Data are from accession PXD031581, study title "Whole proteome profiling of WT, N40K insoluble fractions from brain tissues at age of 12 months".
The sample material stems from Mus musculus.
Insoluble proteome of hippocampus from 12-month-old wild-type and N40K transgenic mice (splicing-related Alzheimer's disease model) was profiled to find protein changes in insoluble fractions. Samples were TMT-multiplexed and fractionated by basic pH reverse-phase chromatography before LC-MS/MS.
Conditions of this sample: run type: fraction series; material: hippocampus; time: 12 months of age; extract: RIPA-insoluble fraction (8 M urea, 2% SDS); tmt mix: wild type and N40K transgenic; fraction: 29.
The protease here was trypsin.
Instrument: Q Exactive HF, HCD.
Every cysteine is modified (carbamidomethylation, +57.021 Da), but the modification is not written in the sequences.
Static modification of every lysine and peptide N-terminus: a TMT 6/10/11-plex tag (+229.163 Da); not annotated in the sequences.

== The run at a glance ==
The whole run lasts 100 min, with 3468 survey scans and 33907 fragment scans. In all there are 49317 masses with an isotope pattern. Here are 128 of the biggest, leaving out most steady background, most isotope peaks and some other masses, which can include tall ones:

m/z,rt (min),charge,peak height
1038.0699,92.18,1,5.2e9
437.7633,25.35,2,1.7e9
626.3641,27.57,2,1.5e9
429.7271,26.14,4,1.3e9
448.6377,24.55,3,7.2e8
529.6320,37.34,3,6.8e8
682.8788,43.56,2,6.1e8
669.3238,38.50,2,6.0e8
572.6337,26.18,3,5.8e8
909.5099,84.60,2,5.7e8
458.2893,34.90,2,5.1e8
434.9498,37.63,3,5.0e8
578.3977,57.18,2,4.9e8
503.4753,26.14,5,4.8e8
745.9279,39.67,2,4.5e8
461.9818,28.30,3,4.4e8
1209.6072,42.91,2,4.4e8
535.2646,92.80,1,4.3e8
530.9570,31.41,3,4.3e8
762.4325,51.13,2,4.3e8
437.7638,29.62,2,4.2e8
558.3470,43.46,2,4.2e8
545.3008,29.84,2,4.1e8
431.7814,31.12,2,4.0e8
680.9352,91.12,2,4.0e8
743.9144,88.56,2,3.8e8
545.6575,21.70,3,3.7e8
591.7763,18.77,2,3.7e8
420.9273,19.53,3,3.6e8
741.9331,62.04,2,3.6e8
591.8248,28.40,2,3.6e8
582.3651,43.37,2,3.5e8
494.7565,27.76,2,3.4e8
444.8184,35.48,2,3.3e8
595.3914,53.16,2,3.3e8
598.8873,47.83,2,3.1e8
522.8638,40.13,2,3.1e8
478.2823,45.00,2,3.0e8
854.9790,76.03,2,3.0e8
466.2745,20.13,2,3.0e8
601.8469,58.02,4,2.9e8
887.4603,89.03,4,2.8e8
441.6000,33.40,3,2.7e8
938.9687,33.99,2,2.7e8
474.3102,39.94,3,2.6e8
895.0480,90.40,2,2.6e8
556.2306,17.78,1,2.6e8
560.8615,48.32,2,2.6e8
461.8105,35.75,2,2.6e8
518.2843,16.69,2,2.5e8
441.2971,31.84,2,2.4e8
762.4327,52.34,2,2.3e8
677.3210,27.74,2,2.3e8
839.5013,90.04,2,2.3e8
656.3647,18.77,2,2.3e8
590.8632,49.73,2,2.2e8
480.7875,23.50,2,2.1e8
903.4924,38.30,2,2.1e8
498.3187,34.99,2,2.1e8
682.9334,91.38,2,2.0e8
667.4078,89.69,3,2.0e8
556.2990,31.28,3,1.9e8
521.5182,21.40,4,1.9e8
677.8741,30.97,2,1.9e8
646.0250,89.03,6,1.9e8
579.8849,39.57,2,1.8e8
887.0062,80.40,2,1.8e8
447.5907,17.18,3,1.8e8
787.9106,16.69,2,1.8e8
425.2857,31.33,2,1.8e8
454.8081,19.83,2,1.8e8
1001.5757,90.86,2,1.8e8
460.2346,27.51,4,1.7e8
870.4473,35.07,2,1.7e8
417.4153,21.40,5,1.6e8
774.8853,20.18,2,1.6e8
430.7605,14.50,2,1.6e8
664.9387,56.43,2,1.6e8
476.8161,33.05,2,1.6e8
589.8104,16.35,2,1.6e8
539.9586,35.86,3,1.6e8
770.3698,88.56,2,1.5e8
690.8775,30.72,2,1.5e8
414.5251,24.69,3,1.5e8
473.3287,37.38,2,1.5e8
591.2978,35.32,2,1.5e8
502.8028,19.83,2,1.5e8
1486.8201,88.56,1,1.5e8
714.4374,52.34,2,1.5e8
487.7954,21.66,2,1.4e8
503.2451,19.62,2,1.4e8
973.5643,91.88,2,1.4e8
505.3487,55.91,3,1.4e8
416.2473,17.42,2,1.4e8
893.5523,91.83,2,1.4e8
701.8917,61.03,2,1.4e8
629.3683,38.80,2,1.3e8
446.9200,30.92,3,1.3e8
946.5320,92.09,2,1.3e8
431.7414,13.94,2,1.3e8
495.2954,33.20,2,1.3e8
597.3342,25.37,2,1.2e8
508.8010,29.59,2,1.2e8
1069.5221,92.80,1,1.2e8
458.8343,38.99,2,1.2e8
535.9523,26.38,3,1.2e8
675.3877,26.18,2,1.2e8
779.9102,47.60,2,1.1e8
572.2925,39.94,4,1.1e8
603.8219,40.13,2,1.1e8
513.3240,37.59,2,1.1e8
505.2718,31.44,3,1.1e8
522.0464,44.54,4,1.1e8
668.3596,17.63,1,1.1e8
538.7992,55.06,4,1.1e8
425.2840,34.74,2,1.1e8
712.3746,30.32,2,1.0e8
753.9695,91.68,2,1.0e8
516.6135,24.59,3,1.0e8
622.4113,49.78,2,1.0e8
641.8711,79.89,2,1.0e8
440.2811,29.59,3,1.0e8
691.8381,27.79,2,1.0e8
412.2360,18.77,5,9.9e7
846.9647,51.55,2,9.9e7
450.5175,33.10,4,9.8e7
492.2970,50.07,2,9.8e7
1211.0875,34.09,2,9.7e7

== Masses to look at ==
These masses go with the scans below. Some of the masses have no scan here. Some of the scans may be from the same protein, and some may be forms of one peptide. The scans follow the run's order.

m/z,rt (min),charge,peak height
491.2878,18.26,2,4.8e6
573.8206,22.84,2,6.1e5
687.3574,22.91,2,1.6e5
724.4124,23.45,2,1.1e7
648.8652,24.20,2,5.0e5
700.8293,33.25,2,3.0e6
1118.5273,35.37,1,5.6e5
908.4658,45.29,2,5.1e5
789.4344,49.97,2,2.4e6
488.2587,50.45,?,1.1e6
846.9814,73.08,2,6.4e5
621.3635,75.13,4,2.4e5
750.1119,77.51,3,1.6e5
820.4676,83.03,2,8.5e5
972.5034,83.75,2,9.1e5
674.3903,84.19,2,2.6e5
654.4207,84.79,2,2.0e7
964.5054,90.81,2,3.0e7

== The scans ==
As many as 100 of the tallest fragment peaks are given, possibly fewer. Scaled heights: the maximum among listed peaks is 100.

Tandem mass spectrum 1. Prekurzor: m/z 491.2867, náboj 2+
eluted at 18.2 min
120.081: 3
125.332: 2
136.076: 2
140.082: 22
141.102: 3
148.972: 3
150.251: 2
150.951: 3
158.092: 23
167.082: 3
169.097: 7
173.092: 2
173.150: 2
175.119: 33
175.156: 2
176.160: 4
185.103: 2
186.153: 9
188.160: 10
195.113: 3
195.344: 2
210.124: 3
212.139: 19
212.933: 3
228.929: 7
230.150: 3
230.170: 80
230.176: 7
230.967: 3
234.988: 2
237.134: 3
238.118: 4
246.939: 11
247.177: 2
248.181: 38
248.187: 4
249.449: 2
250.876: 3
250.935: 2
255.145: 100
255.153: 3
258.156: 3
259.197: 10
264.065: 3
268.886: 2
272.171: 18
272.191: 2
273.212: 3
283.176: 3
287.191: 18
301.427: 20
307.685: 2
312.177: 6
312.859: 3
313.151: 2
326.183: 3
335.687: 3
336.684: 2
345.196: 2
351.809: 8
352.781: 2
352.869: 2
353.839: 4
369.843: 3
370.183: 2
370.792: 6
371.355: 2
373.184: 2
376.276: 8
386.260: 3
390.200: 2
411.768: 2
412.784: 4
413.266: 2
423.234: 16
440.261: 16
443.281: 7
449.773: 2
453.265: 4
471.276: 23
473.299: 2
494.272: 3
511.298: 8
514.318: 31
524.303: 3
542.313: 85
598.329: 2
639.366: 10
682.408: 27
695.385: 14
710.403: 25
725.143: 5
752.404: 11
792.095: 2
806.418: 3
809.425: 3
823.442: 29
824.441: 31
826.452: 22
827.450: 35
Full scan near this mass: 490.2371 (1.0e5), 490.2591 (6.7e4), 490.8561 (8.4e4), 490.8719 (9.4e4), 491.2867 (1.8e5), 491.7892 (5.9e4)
Potential peptides:
1. GPSAPAPR (secure)
From: Gamma-tubulin complex component 2 (Tubgcp2, Q921G8)
What each peak is: 255.145 y2-NH3+, 542.313 b4+, 230.170 tag ion, 175.119 y1+, 514.318 a4+, 682.408 a6+, 710.403 b6+, 158.092 y1-NH3+, 471.276 b3+, 272.171 y2+, 287.191 b1+, 423.234 y4-NH3+, 440.261 y4+, 695.385 y7+, 639.366 b5+, 259.197 a1+, 511.298 y5+, 169.097 internal AP, 443.281 a3+, 453.265 b3-H2O+, 524.303 b4-H2O+, 494.272 y5-NH3+, 326.183 y3-NH3+, 141.102 internal AP-CO, 598.329 y6+

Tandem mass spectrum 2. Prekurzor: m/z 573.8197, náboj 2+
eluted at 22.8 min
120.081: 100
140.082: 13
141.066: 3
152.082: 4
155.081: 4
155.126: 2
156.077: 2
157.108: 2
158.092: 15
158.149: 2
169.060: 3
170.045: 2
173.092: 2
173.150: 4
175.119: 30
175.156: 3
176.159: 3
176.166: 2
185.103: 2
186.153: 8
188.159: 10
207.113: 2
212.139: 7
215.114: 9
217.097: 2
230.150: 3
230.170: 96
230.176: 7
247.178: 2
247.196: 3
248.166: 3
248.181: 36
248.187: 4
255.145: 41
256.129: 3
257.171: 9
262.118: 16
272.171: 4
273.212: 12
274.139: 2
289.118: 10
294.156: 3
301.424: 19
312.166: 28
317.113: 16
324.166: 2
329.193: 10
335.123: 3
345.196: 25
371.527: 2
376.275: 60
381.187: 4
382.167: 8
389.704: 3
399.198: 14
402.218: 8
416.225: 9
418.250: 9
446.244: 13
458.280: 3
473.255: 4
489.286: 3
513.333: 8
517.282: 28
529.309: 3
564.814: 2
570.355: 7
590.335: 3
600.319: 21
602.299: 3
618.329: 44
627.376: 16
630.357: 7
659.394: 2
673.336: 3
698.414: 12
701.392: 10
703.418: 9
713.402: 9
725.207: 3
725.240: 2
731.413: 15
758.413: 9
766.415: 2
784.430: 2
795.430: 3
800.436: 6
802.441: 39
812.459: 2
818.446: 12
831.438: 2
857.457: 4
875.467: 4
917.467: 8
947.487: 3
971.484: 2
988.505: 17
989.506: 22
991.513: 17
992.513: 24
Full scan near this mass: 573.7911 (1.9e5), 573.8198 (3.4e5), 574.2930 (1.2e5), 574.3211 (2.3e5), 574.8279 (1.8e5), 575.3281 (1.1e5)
Potential peptides:
1. DTATLSGPR (secure)
From: Vacuolar protein sorting 13D (Vps13d, B1ART2)
What each peak is: 230.170 tag ion, 618.329 b4+, 255.145 y2-NH3+, 802.441 y8+, 175.119 y1+, 517.282 b3+, 312.166 y3-NH3+, 345.196 b1+, 600.319 b4-H2O+, 158.092 y1-NH3+, 731.413 b5+, 399.198 y4-NH3+, 446.244 b2+, 818.446 b6+, 701.392 y7+, 329.193 y3+, 418.250 a2+, 416.225 y4+, 703.418 a5+, 713.402 b5-H2O+, 630.357 y6+, 800.436 b6-H2O+, 875.467 b7+, 857.457 b7-H2O+, 272.171 y2+, 529.309 y5+, 590.335 a4+, 256.129 internal TAT-H2O, 489.286 a3+, 157.108 y1-H2O+, 274.139 internal TAT, 784.430 y8-H2O+, 564.814 precursor-H2O++

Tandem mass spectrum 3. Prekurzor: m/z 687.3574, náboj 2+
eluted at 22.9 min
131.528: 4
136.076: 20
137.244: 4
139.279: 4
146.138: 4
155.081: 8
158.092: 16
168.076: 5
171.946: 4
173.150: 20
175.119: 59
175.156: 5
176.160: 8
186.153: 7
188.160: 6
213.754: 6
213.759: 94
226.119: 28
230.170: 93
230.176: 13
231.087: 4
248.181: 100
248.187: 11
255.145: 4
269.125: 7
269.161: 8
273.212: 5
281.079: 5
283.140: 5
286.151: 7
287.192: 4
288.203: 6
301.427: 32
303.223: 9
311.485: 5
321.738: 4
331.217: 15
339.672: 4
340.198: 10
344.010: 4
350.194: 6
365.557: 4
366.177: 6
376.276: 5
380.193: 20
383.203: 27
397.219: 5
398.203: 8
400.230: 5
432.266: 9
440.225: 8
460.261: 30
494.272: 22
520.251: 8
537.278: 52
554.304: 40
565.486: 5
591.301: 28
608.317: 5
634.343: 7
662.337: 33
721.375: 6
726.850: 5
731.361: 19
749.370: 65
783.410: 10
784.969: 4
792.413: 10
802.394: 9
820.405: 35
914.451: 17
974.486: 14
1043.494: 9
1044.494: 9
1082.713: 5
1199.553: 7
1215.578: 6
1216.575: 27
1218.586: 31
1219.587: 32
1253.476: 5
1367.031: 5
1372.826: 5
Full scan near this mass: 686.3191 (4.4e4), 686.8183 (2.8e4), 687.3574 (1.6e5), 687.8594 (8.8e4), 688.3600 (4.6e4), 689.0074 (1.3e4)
Potential peptides:
1. TEMASAPGPQR (secure)
From: Centrosome-associated protein 350 (Cep350, E9Q309)
What each peak is: 230.170 tag ion, 749.370 b5+, 175.119 y1+, 537.278 y5-NH3+, 554.304 y5+, 820.405 b6+, 662.337 b4+, 460.261 b2+, 591.301 b3+, 226.119 internal APG, 383.203 y3-NH3+, 380.193 internal PGPQ, 731.361 b5-H2O+, 914.451 y9+, 158.092 y1-NH3+, 331.217 b1+, 974.486 b8+, 792.413 a6+, 783.410 y8+, 1044.494 y10+ isotope, 802.394 b6-H2O+, 303.223 a1+, 432.266 a2+, 1043.494 y10+, 440.225 y4-NH3+, 634.343 a4+, 286.151 y2-NH3+, 721.375 a5+, 608.317 y6-NH3+, 400.230 y3+, 283.140 internal GPQ

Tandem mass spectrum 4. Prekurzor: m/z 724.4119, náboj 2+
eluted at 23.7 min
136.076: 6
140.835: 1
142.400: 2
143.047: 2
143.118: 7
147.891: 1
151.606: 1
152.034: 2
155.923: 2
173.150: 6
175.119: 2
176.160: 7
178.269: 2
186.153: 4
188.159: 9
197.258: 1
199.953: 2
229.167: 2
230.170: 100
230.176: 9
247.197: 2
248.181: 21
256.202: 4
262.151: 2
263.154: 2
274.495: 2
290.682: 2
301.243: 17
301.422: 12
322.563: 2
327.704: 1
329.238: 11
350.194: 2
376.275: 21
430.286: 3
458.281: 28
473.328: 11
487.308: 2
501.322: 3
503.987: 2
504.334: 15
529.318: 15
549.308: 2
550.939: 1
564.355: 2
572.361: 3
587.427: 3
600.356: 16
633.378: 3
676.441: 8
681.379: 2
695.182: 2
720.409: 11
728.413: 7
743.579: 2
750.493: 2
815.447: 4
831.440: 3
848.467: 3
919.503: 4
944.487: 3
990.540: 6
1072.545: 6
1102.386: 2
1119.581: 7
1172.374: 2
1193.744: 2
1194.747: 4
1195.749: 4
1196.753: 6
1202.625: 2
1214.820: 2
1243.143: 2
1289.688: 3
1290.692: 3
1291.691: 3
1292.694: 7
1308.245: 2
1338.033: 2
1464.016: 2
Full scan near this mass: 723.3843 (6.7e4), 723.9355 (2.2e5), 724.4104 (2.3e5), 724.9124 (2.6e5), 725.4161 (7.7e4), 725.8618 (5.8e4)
Potential peptides:
1. VEAAQSEQK (secure)
From: Nuclear cap-binding protein subunit 1 (Ncbp1, Q3UYV9)
What each peak is: 230.170 tag ion, 458.281 b2+, 376.275 y1+, 301.243 a1+, 600.356 b4+, 529.318 b3+, 504.334 y2+, 720.409 y4+, 329.238 b1+, 728.413 b5+, 1119.581 y8+, 990.540 y7+, 1072.545 b8+, 919.503 y6+, 815.447 b6+, 848.467 y5+, 831.440 y5-NH3+, 430.286 a2+, 944.487 b7+, 633.378 y3+, 572.361 a4+, 501.322 a3+, 487.308 y2-NH3+

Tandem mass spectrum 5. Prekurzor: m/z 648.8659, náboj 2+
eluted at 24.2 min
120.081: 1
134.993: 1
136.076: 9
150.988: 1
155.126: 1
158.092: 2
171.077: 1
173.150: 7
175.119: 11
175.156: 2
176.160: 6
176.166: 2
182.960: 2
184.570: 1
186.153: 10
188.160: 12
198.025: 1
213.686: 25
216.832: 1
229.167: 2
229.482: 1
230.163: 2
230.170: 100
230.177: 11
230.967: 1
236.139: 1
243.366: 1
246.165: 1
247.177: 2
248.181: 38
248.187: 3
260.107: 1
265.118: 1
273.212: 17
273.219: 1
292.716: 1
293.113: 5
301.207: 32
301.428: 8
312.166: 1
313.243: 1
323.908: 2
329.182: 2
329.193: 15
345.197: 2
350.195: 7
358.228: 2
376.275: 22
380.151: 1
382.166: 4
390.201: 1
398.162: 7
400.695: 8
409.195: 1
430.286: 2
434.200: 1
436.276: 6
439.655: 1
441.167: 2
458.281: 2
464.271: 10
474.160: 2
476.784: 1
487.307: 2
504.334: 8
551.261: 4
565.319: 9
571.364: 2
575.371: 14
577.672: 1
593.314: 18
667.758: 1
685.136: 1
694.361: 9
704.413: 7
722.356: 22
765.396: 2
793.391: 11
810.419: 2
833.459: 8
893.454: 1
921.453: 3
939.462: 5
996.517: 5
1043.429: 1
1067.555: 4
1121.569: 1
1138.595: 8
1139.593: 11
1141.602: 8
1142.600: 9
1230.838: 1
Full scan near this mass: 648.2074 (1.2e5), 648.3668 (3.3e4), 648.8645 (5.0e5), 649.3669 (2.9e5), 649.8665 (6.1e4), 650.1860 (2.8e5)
Potential peptides:
1. AYEEAQK (secure)
From: Pre-mRNA-splicing factor ATP-dependent RNA helicase DHX16 (Dhx16, Q921Y1)
What each peak is: 230.170 tag ion, 301.207 b1+, 376.275 y1+, 722.356 b4+, 593.314 b3+, 273.212 a1+, 575.371 y3+, 793.391 b5+, 464.271 b2+, 565.319 a3+, 136.076 Y immonium, 694.361 a4+, 833.459 y5+, 504.334 y2+, 704.413 y4+, 436.276 a2+, 996.517 y6+, 921.453 b6+, 765.396 a5+, 487.307 y2-NH3+, 893.454 a6+

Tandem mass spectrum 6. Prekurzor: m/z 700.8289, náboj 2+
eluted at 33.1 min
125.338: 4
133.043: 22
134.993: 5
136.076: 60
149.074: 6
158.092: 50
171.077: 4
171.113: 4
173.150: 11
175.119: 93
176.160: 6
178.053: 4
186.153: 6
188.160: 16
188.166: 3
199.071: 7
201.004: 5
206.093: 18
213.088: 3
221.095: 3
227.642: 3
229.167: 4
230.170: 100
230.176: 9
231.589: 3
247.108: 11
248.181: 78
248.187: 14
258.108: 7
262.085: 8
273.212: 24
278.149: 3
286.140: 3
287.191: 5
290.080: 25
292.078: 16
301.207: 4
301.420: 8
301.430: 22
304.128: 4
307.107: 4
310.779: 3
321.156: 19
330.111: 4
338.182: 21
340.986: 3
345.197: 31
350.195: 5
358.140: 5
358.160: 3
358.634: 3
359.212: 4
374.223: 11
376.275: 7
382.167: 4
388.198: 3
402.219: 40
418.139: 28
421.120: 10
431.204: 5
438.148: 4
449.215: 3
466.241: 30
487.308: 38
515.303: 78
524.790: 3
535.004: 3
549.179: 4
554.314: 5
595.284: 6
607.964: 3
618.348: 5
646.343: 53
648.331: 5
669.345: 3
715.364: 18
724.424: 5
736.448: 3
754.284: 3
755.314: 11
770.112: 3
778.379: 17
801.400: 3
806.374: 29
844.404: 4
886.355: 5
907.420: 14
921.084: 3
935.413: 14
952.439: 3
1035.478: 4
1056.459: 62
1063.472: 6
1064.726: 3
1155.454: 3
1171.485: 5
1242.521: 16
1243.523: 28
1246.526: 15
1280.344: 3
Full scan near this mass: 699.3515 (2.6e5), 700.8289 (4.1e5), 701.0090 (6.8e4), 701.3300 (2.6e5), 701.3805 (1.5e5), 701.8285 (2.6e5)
Potential peptides:
1. DGLMCEQYR (secure)
From: Exocyst complex component 3 (Exoc3, Q6KAR6)
What each peak is: 230.170 tag ion, 175.119 y1+, 515.303 b3+, 1056.459 y8+, 136.076 Y immonium, 646.343 b4+, 158.092 y1-NH3+, 402.219 b2+, 487.308 a3+, 345.197 b1+, 466.241 y3+, 806.374 b5+, 418.139 internal CEQ, 290.080 internal CE, 133.043 C(cam) immonium, 338.182 y2+, 321.156 y2-NH3+, 778.379 a5+, 292.078 internal MC, 935.413 b6+, 907.420 a6+, 755.314 y5+, 374.223 a2+, 421.120 internal MCE, 262.085 internal CE-CO, 258.108 internal EQ, 1063.472 b7+, 595.284 y4+, 886.355 y6+, 618.348 a4+, 549.179 internal MCEQ, 1035.478 a7+, 171.113 internal GL, 449.215 y3-NH3+

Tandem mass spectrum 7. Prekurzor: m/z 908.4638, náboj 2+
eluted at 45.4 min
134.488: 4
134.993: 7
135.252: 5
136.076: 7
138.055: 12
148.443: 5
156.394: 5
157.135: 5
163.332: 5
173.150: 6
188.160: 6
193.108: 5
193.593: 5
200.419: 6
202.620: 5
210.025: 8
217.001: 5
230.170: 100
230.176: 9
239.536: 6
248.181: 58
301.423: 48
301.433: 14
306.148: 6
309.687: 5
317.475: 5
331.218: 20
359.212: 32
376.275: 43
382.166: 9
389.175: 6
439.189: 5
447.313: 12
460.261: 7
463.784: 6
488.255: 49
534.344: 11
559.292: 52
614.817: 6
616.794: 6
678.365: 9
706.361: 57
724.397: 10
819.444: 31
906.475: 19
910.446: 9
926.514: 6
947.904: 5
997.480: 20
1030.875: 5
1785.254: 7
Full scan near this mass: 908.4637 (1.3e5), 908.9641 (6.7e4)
Potential peptides:
1. EEAFISSCESAK (secure)
From: Lysosomal-trafficking regulator (Lyst, P97412)
What each peak is: 230.170 tag ion, 706.361 b4+, 559.292 b3+, 488.255 b2+, 376.275 y1+, 359.212 b1+, 819.444 b5+, 331.218 a1+, 997.480 y7+, 906.475 b6+, 447.313 y2+, 534.344 y3+, 910.446 y6+, 678.365 a4+, 460.261 a2+

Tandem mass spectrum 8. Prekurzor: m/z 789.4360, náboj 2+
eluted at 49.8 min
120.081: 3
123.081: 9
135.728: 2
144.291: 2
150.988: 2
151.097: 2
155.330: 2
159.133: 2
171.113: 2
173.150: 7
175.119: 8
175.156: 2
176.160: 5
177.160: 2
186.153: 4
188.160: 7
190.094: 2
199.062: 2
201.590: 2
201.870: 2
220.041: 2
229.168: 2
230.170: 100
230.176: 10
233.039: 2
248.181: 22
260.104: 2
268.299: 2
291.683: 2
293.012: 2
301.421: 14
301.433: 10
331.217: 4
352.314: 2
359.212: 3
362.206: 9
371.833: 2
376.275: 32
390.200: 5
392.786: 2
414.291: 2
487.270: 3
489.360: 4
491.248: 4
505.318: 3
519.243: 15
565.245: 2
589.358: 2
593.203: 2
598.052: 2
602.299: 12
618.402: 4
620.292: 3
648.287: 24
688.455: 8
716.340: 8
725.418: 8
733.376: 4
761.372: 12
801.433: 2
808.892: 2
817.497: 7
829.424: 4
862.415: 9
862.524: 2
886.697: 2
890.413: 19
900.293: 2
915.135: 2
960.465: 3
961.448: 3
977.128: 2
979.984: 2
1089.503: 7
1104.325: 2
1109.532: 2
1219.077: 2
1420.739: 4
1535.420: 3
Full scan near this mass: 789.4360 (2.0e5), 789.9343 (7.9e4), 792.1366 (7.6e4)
Potential peptides:
1. CEELEAQLK (secure)
From: Coiled-coil domain-containing protein 92 (Ccdc92, Q8VDN4)
What each peak is: 230.170 tag ion, 376.275 y1+, 648.287 b3+, 890.413 b5+, 519.243 b2+, 761.372 b4+, 362.206 a1+, 862.415 a5+, 688.455 y4+, 817.497 y5+, 1089.503 b7+, 390.200 b1+, 489.360 y2+, 491.248 a2+, 733.376 a4+, 961.448 b6+, 620.292 a3+
Another precursor seems to contribute: EQDNLMLEK [z=2] - 487.270 b2+, 505.318 y2+, 602.299 b3+, 618.402 y3+, 716.340 b4+, 829.424 b5+, 862.524 y5+, 960.465 b6+

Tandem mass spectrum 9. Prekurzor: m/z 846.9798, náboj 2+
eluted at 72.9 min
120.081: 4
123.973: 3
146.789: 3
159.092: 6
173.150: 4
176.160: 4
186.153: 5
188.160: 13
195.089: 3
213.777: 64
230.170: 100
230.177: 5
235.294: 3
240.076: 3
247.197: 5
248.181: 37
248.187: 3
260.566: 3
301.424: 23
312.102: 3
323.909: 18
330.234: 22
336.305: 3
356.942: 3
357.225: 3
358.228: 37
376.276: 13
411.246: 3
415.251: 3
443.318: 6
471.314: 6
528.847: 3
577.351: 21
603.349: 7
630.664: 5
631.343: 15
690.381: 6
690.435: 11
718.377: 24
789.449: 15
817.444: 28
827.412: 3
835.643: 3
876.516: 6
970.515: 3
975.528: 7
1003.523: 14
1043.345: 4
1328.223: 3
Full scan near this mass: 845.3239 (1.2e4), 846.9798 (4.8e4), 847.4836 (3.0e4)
Potential peptides:
1. QLCSVWISNK (secure)
From: Gamma-tubulin complex component 2 (Tubgcp2, Q921G8)
What each peak is: 230.170 tag ion, 358.228 b1+, 817.444 b5+, 718.377 b4+, 330.234 a1+, 577.351 y3+, 789.449 a5+, 631.343 b3+, 1003.523 b6+, 376.276 y1+, 690.435 y4+, 975.528 a6+, 603.349 a3+, 876.516 y5+, 471.314 b2+, 690.381 a4+, 159.092 W immonium, 443.318 a2+

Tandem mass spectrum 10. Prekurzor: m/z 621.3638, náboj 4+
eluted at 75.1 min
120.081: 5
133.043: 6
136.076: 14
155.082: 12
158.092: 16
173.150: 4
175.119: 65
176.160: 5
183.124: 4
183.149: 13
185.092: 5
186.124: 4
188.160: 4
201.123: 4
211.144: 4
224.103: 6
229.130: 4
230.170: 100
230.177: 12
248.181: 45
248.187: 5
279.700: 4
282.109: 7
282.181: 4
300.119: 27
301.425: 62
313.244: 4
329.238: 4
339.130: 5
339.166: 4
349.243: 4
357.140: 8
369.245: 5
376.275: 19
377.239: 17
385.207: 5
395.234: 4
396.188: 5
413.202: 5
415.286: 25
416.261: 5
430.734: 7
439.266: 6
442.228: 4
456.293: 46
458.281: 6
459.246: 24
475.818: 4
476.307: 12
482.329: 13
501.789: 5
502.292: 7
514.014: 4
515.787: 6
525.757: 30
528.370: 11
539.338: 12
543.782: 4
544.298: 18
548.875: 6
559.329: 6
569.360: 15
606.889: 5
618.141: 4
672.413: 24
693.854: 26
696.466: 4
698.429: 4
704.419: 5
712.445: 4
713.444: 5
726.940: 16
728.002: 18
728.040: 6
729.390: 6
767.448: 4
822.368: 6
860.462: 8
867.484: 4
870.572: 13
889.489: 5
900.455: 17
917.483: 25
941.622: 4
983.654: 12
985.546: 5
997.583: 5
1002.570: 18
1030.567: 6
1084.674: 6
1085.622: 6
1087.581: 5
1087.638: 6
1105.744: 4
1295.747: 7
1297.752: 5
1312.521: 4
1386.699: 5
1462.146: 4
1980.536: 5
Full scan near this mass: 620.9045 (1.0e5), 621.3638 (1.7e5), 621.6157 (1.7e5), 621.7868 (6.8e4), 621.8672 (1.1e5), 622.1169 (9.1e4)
Potential peptides:
1. RLSCNGLGPSDLLGKPLAR (secure)
From: cGMP-dependent 3',5'-cyclic phosphodiesterase (Pde2a, Q922S4)
What each peak is: 230.170 tag ion, 175.119 y1+, 456.293 y4+, 300.119 internal PSD, 693.854 b11++, 917.483 b6+, 459.246 b6++, 544.298 b8++, 1002.570 a7+, 900.455 b6-NH3+, 726.940 y12++, 158.092 y1-NH3+, 569.360 b3-NH3+, 482.329 b2-NH3+, 870.572 y6+, 983.654 y7+, 528.370 internal LGK, 860.462 b5+, 357.140 internal GPSD, 430.734 b5++, 282.109 internal PSD-H2O, 439.266 y4-NH3+, 133.043 C(cam) immonium, 515.787 b7++, 729.390 b4-NH3+, 548.875 y8++, 1030.567 b7+, 1386.699 b11+, 1087.581 b8+, 889.489 a6+, 413.202 internal PSDL, 282.181 internal PLA, 698.429 y11++, 229.130 y2-NH3+

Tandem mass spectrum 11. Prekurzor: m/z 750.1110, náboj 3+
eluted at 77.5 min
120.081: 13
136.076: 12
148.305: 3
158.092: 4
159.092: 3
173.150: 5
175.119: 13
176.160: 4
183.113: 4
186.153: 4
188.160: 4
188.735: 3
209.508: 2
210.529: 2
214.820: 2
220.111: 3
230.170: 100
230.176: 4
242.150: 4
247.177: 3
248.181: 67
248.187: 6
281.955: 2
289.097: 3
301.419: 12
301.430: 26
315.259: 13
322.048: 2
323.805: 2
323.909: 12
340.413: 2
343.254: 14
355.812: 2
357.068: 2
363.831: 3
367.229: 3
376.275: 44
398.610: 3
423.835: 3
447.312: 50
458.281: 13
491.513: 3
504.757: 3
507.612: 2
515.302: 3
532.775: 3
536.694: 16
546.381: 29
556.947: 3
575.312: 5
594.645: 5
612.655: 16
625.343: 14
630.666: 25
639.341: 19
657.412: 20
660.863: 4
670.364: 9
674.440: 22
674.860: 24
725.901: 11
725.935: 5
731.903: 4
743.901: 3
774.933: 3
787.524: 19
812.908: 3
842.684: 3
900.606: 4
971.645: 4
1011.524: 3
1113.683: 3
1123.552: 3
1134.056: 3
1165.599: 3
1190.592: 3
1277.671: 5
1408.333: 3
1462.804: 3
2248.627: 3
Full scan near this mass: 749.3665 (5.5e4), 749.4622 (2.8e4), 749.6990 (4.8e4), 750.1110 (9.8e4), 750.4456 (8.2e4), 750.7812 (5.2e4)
Potential peptides:
1. LKCECQALLQVAK (secure)
From: cGMP-dependent 3',5'-cyclic phosphodiesterase (Pde2a, Q922S4)
What each peak is: 230.170 tag ion, 447.312 y2+, 376.275 y1+, 546.381 y3+, 674.860 b7++, 674.440 y4+, 657.412 y4-NH3+, 787.524 y5+, 639.341 b6++, 343.254 b1+, 315.259 a1+, 1277.671 b6+, 575.312 b5++, 900.606 y6+, 971.645 y7+

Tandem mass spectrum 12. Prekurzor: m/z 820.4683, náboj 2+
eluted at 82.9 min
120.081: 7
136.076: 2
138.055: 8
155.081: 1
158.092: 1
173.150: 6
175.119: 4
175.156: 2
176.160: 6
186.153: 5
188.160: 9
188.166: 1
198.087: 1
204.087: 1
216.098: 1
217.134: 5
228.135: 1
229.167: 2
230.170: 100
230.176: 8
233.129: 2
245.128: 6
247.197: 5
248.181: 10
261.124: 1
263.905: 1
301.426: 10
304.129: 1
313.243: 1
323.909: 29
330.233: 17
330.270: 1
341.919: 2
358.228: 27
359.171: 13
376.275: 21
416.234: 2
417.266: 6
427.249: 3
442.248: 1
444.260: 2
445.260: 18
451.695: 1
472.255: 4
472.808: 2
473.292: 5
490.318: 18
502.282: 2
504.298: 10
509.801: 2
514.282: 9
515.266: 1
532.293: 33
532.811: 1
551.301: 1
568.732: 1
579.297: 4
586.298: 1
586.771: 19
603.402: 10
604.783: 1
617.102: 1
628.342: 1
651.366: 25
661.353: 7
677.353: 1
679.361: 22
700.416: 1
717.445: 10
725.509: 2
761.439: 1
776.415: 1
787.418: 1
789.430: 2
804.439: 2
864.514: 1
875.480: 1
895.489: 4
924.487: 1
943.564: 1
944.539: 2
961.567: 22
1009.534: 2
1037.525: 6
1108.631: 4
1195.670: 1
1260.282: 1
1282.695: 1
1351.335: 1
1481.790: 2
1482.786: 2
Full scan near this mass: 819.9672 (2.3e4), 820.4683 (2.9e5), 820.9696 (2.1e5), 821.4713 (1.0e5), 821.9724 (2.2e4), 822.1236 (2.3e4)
Potential peptides:
1. QSSFPFNLNK (secure)
From: Serine/threonine-protein phosphatase 2A 56 kDa regulatory subunit (Ppp2r5d, Q7TNL5)
What each peak is: 230.170 tag ion, 532.293 b3+, 358.228 b1+, 651.366 a4+, 961.567 y6+, 679.361 b4+, 376.275 y1+, 445.260 b2+, 490.318 y2+, 330.233 a1+, 359.171 internal PFN, 603.402 y3+, 504.298 a3+, 717.445 y4+, 514.282 b3-H2O+, 661.353 b4-H2O+, 120.081 F immonium, 417.266 a2+, 245.128 internal FP, 1037.525 b7+, 473.292 y2-NH3+, 217.134 internal FP-CO, 472.255 internal PFNL, 1108.631 y7+, 427.249 b2-H2O+, 944.539 y6-NH3+, 1009.534 a7+, 864.514 y5+, 1195.670 y8+, 1282.695 y9+, 586.298 internal PFNLN, 700.416 y4-NH3+, 515.266 b3-NH3+, 776.415 b5+, 228.135 internal NL

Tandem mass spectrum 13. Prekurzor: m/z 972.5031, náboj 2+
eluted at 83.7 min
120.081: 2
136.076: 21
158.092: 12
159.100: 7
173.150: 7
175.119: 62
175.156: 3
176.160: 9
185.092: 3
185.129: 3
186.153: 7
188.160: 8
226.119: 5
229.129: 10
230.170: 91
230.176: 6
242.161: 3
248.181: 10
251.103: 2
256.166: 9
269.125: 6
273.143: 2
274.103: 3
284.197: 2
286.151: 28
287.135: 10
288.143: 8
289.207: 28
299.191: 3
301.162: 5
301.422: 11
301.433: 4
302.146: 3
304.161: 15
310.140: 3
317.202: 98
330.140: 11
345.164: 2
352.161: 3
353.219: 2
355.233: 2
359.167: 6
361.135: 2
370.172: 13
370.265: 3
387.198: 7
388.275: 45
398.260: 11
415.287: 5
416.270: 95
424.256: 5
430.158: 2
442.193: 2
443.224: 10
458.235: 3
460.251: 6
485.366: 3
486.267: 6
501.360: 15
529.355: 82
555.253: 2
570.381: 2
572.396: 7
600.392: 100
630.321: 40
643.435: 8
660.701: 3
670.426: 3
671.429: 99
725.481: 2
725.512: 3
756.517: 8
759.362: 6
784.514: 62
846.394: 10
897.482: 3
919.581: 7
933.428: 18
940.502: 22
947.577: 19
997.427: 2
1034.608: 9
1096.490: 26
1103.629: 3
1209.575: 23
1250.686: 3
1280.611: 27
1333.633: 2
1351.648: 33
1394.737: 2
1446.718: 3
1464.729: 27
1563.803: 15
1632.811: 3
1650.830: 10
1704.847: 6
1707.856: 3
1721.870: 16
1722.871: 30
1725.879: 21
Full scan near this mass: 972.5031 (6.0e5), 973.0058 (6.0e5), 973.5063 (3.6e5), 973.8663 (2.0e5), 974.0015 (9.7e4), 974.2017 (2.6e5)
Potential peptides:
1. SVLAALYSSEGSVM[Oxidation]ER (secure)
From: cGMP-dependent 3',5'-cyclic phosphodiesterase (Pde2a, Q922S4)
What each peak is: 600.392 b4+, 671.429 b5+, 317.202 b1+, 416.270 b2+, 230.170 tag ion, 529.355 b3+, 784.514 b6+, 175.119 y1+, 388.275 a2+, 630.321 y6-CH4SO+, 1351.648 y13-CH4SO+, 286.151 y2-H2O+, 289.207 a1+, 1280.611 y12-CH4SO+, 1464.729 y14-CH4SO+, 1096.490 y10-CH4SO+, 1209.575 y11-CH4SO+, 940.502 precursor-CH4SO++, 136.076 Y immonium, 947.577 b7+, 933.428 y9-CH4SO+, 501.360 a3+, 304.161 y2+, 1563.803 y15-CH4SO+, 158.092 y1-NH3+, 398.260 b2-H2O+, 287.135 y2-NH3+, 846.394 y8-CH4SO+, 1034.608 b8+, 256.166 internal LAA, 643.435 a5+, 756.517 a6+, 919.581 a7+, 572.396 a4+, 387.198 y3-CH4SO+, 486.267 y4-CH4SO+, 759.362 y7-CH4SO+, 274.103 internal SEG, 185.129 internal LA, 1103.629 b9-H2O+, 1250.686 b10+, 355.233 internal VLAA, 997.427 y9+, 361.135 internal SSEG, 1394.737 b12+, 251.103 internal YS, 284.197 internal VLA

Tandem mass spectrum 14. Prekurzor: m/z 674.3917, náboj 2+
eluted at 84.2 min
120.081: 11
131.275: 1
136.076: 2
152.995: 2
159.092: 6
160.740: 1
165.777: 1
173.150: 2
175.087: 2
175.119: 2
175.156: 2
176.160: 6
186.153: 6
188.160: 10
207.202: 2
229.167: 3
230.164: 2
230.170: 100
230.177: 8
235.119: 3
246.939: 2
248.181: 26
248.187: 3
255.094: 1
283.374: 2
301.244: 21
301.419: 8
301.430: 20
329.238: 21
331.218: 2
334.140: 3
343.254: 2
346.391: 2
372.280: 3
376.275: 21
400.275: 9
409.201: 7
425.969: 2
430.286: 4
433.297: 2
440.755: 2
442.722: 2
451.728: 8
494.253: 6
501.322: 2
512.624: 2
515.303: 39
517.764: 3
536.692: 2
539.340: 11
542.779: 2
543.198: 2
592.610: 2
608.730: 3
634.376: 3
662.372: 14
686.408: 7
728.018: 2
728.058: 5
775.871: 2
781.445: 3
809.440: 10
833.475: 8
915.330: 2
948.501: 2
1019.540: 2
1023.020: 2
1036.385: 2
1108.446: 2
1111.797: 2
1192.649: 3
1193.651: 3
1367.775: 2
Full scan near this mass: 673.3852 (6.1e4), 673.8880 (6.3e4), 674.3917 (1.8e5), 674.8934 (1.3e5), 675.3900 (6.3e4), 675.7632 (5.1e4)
Potential peptides:
1. VADFFYK (secure)
From: Vacuolar protein sorting 13D (Vps13d, B1ART2)
What each peak is: 230.170 tag ion, 515.303 b3+, 301.244 a1+, 329.238 b1+, 376.275 y1+, 662.372 b4+, 120.081 F immonium, 539.340 y2+, 809.440 b5+, 400.275 b2+, 833.475 y4+, 686.408 y3+, 781.445 a5+, 372.280 a2+, 634.376 a4+, 334.140 internal ADF, 1019.540 y6+, 136.076 Y immonium, 948.501 y5+

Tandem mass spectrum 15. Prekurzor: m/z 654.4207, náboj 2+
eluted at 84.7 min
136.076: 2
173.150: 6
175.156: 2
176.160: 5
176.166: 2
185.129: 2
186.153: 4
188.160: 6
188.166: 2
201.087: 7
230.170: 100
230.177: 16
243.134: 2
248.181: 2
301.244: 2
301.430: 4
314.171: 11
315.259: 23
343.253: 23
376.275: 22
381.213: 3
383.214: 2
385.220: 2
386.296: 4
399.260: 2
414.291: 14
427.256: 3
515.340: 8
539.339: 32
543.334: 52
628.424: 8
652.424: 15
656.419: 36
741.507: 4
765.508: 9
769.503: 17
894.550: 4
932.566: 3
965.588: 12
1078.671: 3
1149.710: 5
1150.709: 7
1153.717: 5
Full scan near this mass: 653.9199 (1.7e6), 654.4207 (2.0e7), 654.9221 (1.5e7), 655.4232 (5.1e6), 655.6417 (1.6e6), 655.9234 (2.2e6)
Potential peptides:
1. IAELIYK (secure)
From: cGMP-dependent 3',5'-cyclic phosphodiesterase (Pde2a, Q922S4)
What each peak is: 230.170 tag ion, 543.334 b3+, 656.419 b4+, 539.339 y2+, 315.259 a1+, 343.253 b1+, 376.275 y1+, 769.503 b5+, 652.424 y3+, 414.291 b2+, 965.588 y6+, 314.171 internal AEL, 765.508 y4+, 628.424 a4+, 515.340 a3+, 201.087 internal AE, 386.296 a2+, 741.507 a5+, 894.550 y5+, 427.256 internal AELI, 932.566 b6+, 136.076 Y immonium, 243.134 internal EL

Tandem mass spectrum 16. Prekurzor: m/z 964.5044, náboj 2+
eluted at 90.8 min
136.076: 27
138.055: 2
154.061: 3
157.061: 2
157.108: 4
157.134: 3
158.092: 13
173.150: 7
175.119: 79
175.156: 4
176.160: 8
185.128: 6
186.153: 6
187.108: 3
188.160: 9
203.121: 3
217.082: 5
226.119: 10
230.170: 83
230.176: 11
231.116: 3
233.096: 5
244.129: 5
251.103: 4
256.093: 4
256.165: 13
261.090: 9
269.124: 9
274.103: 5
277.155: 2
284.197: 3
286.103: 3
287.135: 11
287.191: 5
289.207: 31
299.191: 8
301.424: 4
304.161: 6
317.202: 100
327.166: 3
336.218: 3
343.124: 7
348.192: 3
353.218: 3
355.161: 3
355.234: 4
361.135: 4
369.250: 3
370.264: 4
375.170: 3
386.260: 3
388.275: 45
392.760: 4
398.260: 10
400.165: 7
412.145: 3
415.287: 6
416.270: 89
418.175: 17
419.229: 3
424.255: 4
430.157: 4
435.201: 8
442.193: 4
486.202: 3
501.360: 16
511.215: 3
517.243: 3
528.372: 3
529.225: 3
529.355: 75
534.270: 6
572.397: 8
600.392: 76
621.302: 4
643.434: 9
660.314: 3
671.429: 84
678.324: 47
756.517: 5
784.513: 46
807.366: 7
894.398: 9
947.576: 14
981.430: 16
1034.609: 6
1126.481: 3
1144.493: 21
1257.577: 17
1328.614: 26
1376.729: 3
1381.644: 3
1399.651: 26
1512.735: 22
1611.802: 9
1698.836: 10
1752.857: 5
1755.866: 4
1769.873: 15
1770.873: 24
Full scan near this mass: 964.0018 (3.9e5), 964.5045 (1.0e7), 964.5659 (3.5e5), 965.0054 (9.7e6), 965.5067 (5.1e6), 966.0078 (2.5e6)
Relative to scan 13, the neutral mass is about 16.00 Da lighter. Recurring here: that scan's b3+, b4+, b5+, b6+, b7+, b8+, y1+ and y2+. Moved by the same mass: scan 13's y9+ to 981.430.
Potential peptides:
1. SVLAALYSSEGSVMER (secure)
From: cGMP-dependent 3',5'-cyclic phosphodiesterase (Pde2a, Q922S4)
What each peak is: 317.202 b1+, 416.270 b2+, 671.429 b5+, 230.170 tag ion, 175.119 y1+, 600.392 b4+, 529.355 b3+, 678.324 y6+, 784.513 b6+, 388.275 a2+, 289.207 a1+, 136.076 Y immonium, 1399.651 y13+, 1328.614 y12+, 1512.735 y14+, 1144.493 y10+, 418.175 y3-NH3+, 1257.577 y11+, 981.430 y9+, 501.360 a3+, 947.576 b7+, 256.165 internal LAA, 158.092 y1-NH3+, 287.135 y2-NH3+, 398.260 b2-H2O+, 226.119 internal GSV-H2O, 894.398 y8+, 261.090 internal ME, 1611.802 y15+, 643.434 a5+, 435.201 y3+, 572.397 a4+, 807.366 y7+, 304.161 y2+, 1034.609 b8+, 534.270 y4+, 185.128 internal LA, 233.096 internal ME-CO, 274.103 internal SEG, 217.082 internal SE, 244.129 internal GSV, 756.517 a6+, 361.135 internal SSEG, 251.103 internal YS, 621.302 y5+, 355.234 internal VLAA, 157.108 y1-H2O+, 256.093 internal SEG-H2O, 517.243 y4-NH3+, 1381.644 y13-H2O+, 284.197 internal VLA, 375.170 internal GSVM, 203.121 internal VM-CO, 187.108 internal SV, 348.192 internal ALY, 1376.729 b12-H2O+, 1126.481 y10-H2O+, 660.314 y6-H2O+, 419.229 internal AALY, 231.116 internal VM, 369.250 internal LAAL, 157.134 internal LA-CO, 277.155 internal LY

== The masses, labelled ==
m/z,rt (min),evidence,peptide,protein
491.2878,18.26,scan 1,GPSAPAPR,Tubgcp2
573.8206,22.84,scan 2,DTATLSGPR,Vps13d
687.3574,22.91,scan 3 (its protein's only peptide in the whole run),TEMASAPGPQR,Cep350 (rests on one peptide)
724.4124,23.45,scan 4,VEAAQSEQK,Ncbp1
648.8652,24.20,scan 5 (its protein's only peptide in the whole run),AYEEAQK,Dhx16 (rests on one peptide)
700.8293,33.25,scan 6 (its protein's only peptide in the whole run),DGLMCEQYR,Exoc3 (rests on one peptide)
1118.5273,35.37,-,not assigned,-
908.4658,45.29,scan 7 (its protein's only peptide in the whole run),EEAFISSCESAK,Lyst (rests on one peptide)
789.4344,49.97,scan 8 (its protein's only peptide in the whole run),CEELEAQLK,Ccdc92 (rests on one peptide)
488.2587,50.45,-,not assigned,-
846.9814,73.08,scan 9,QLCSVWISNK,Tubgcp2
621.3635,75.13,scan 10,RLSCNGLGPSDLLGKPLAR,Pde2a
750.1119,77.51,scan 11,LKCECQALLQVAK,Pde2a
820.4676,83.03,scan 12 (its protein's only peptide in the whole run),QSSFPFNLNK,Ppp2r5d (rests on one peptide)
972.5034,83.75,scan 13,SVLAALYSSEGSVM[Oxidation]ER,Pde2a
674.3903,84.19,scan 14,VADFFYK,Vps13d
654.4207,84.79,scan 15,IAELIYK,Pde2a
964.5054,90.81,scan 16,SVLAALYSSEGSVMER,Pde2a

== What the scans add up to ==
- Scans 1 and 9: 2 peptides of Gamma-tubulin complex component 2 (Tubgcp2, Q921G8). These scans cover residues 654-663 and 892-899 of its 905 residues.
- Scans 2 and 14: 2 peptides of Vacuolar protein sorting 13D (Vps13d, B1ART2). These scans cover residues 646-652 and 4215-4223 of its 4390 residues.
- Scans 10, 11, 13, 15 and 16: 4 peptides of cGMP-dependent 3',5'-cyclic phosphodiesterase (Pde2a, Q922S4). These scans cover residues 114-132, 388-400, 712-727 and 821-827 of its 939 residues.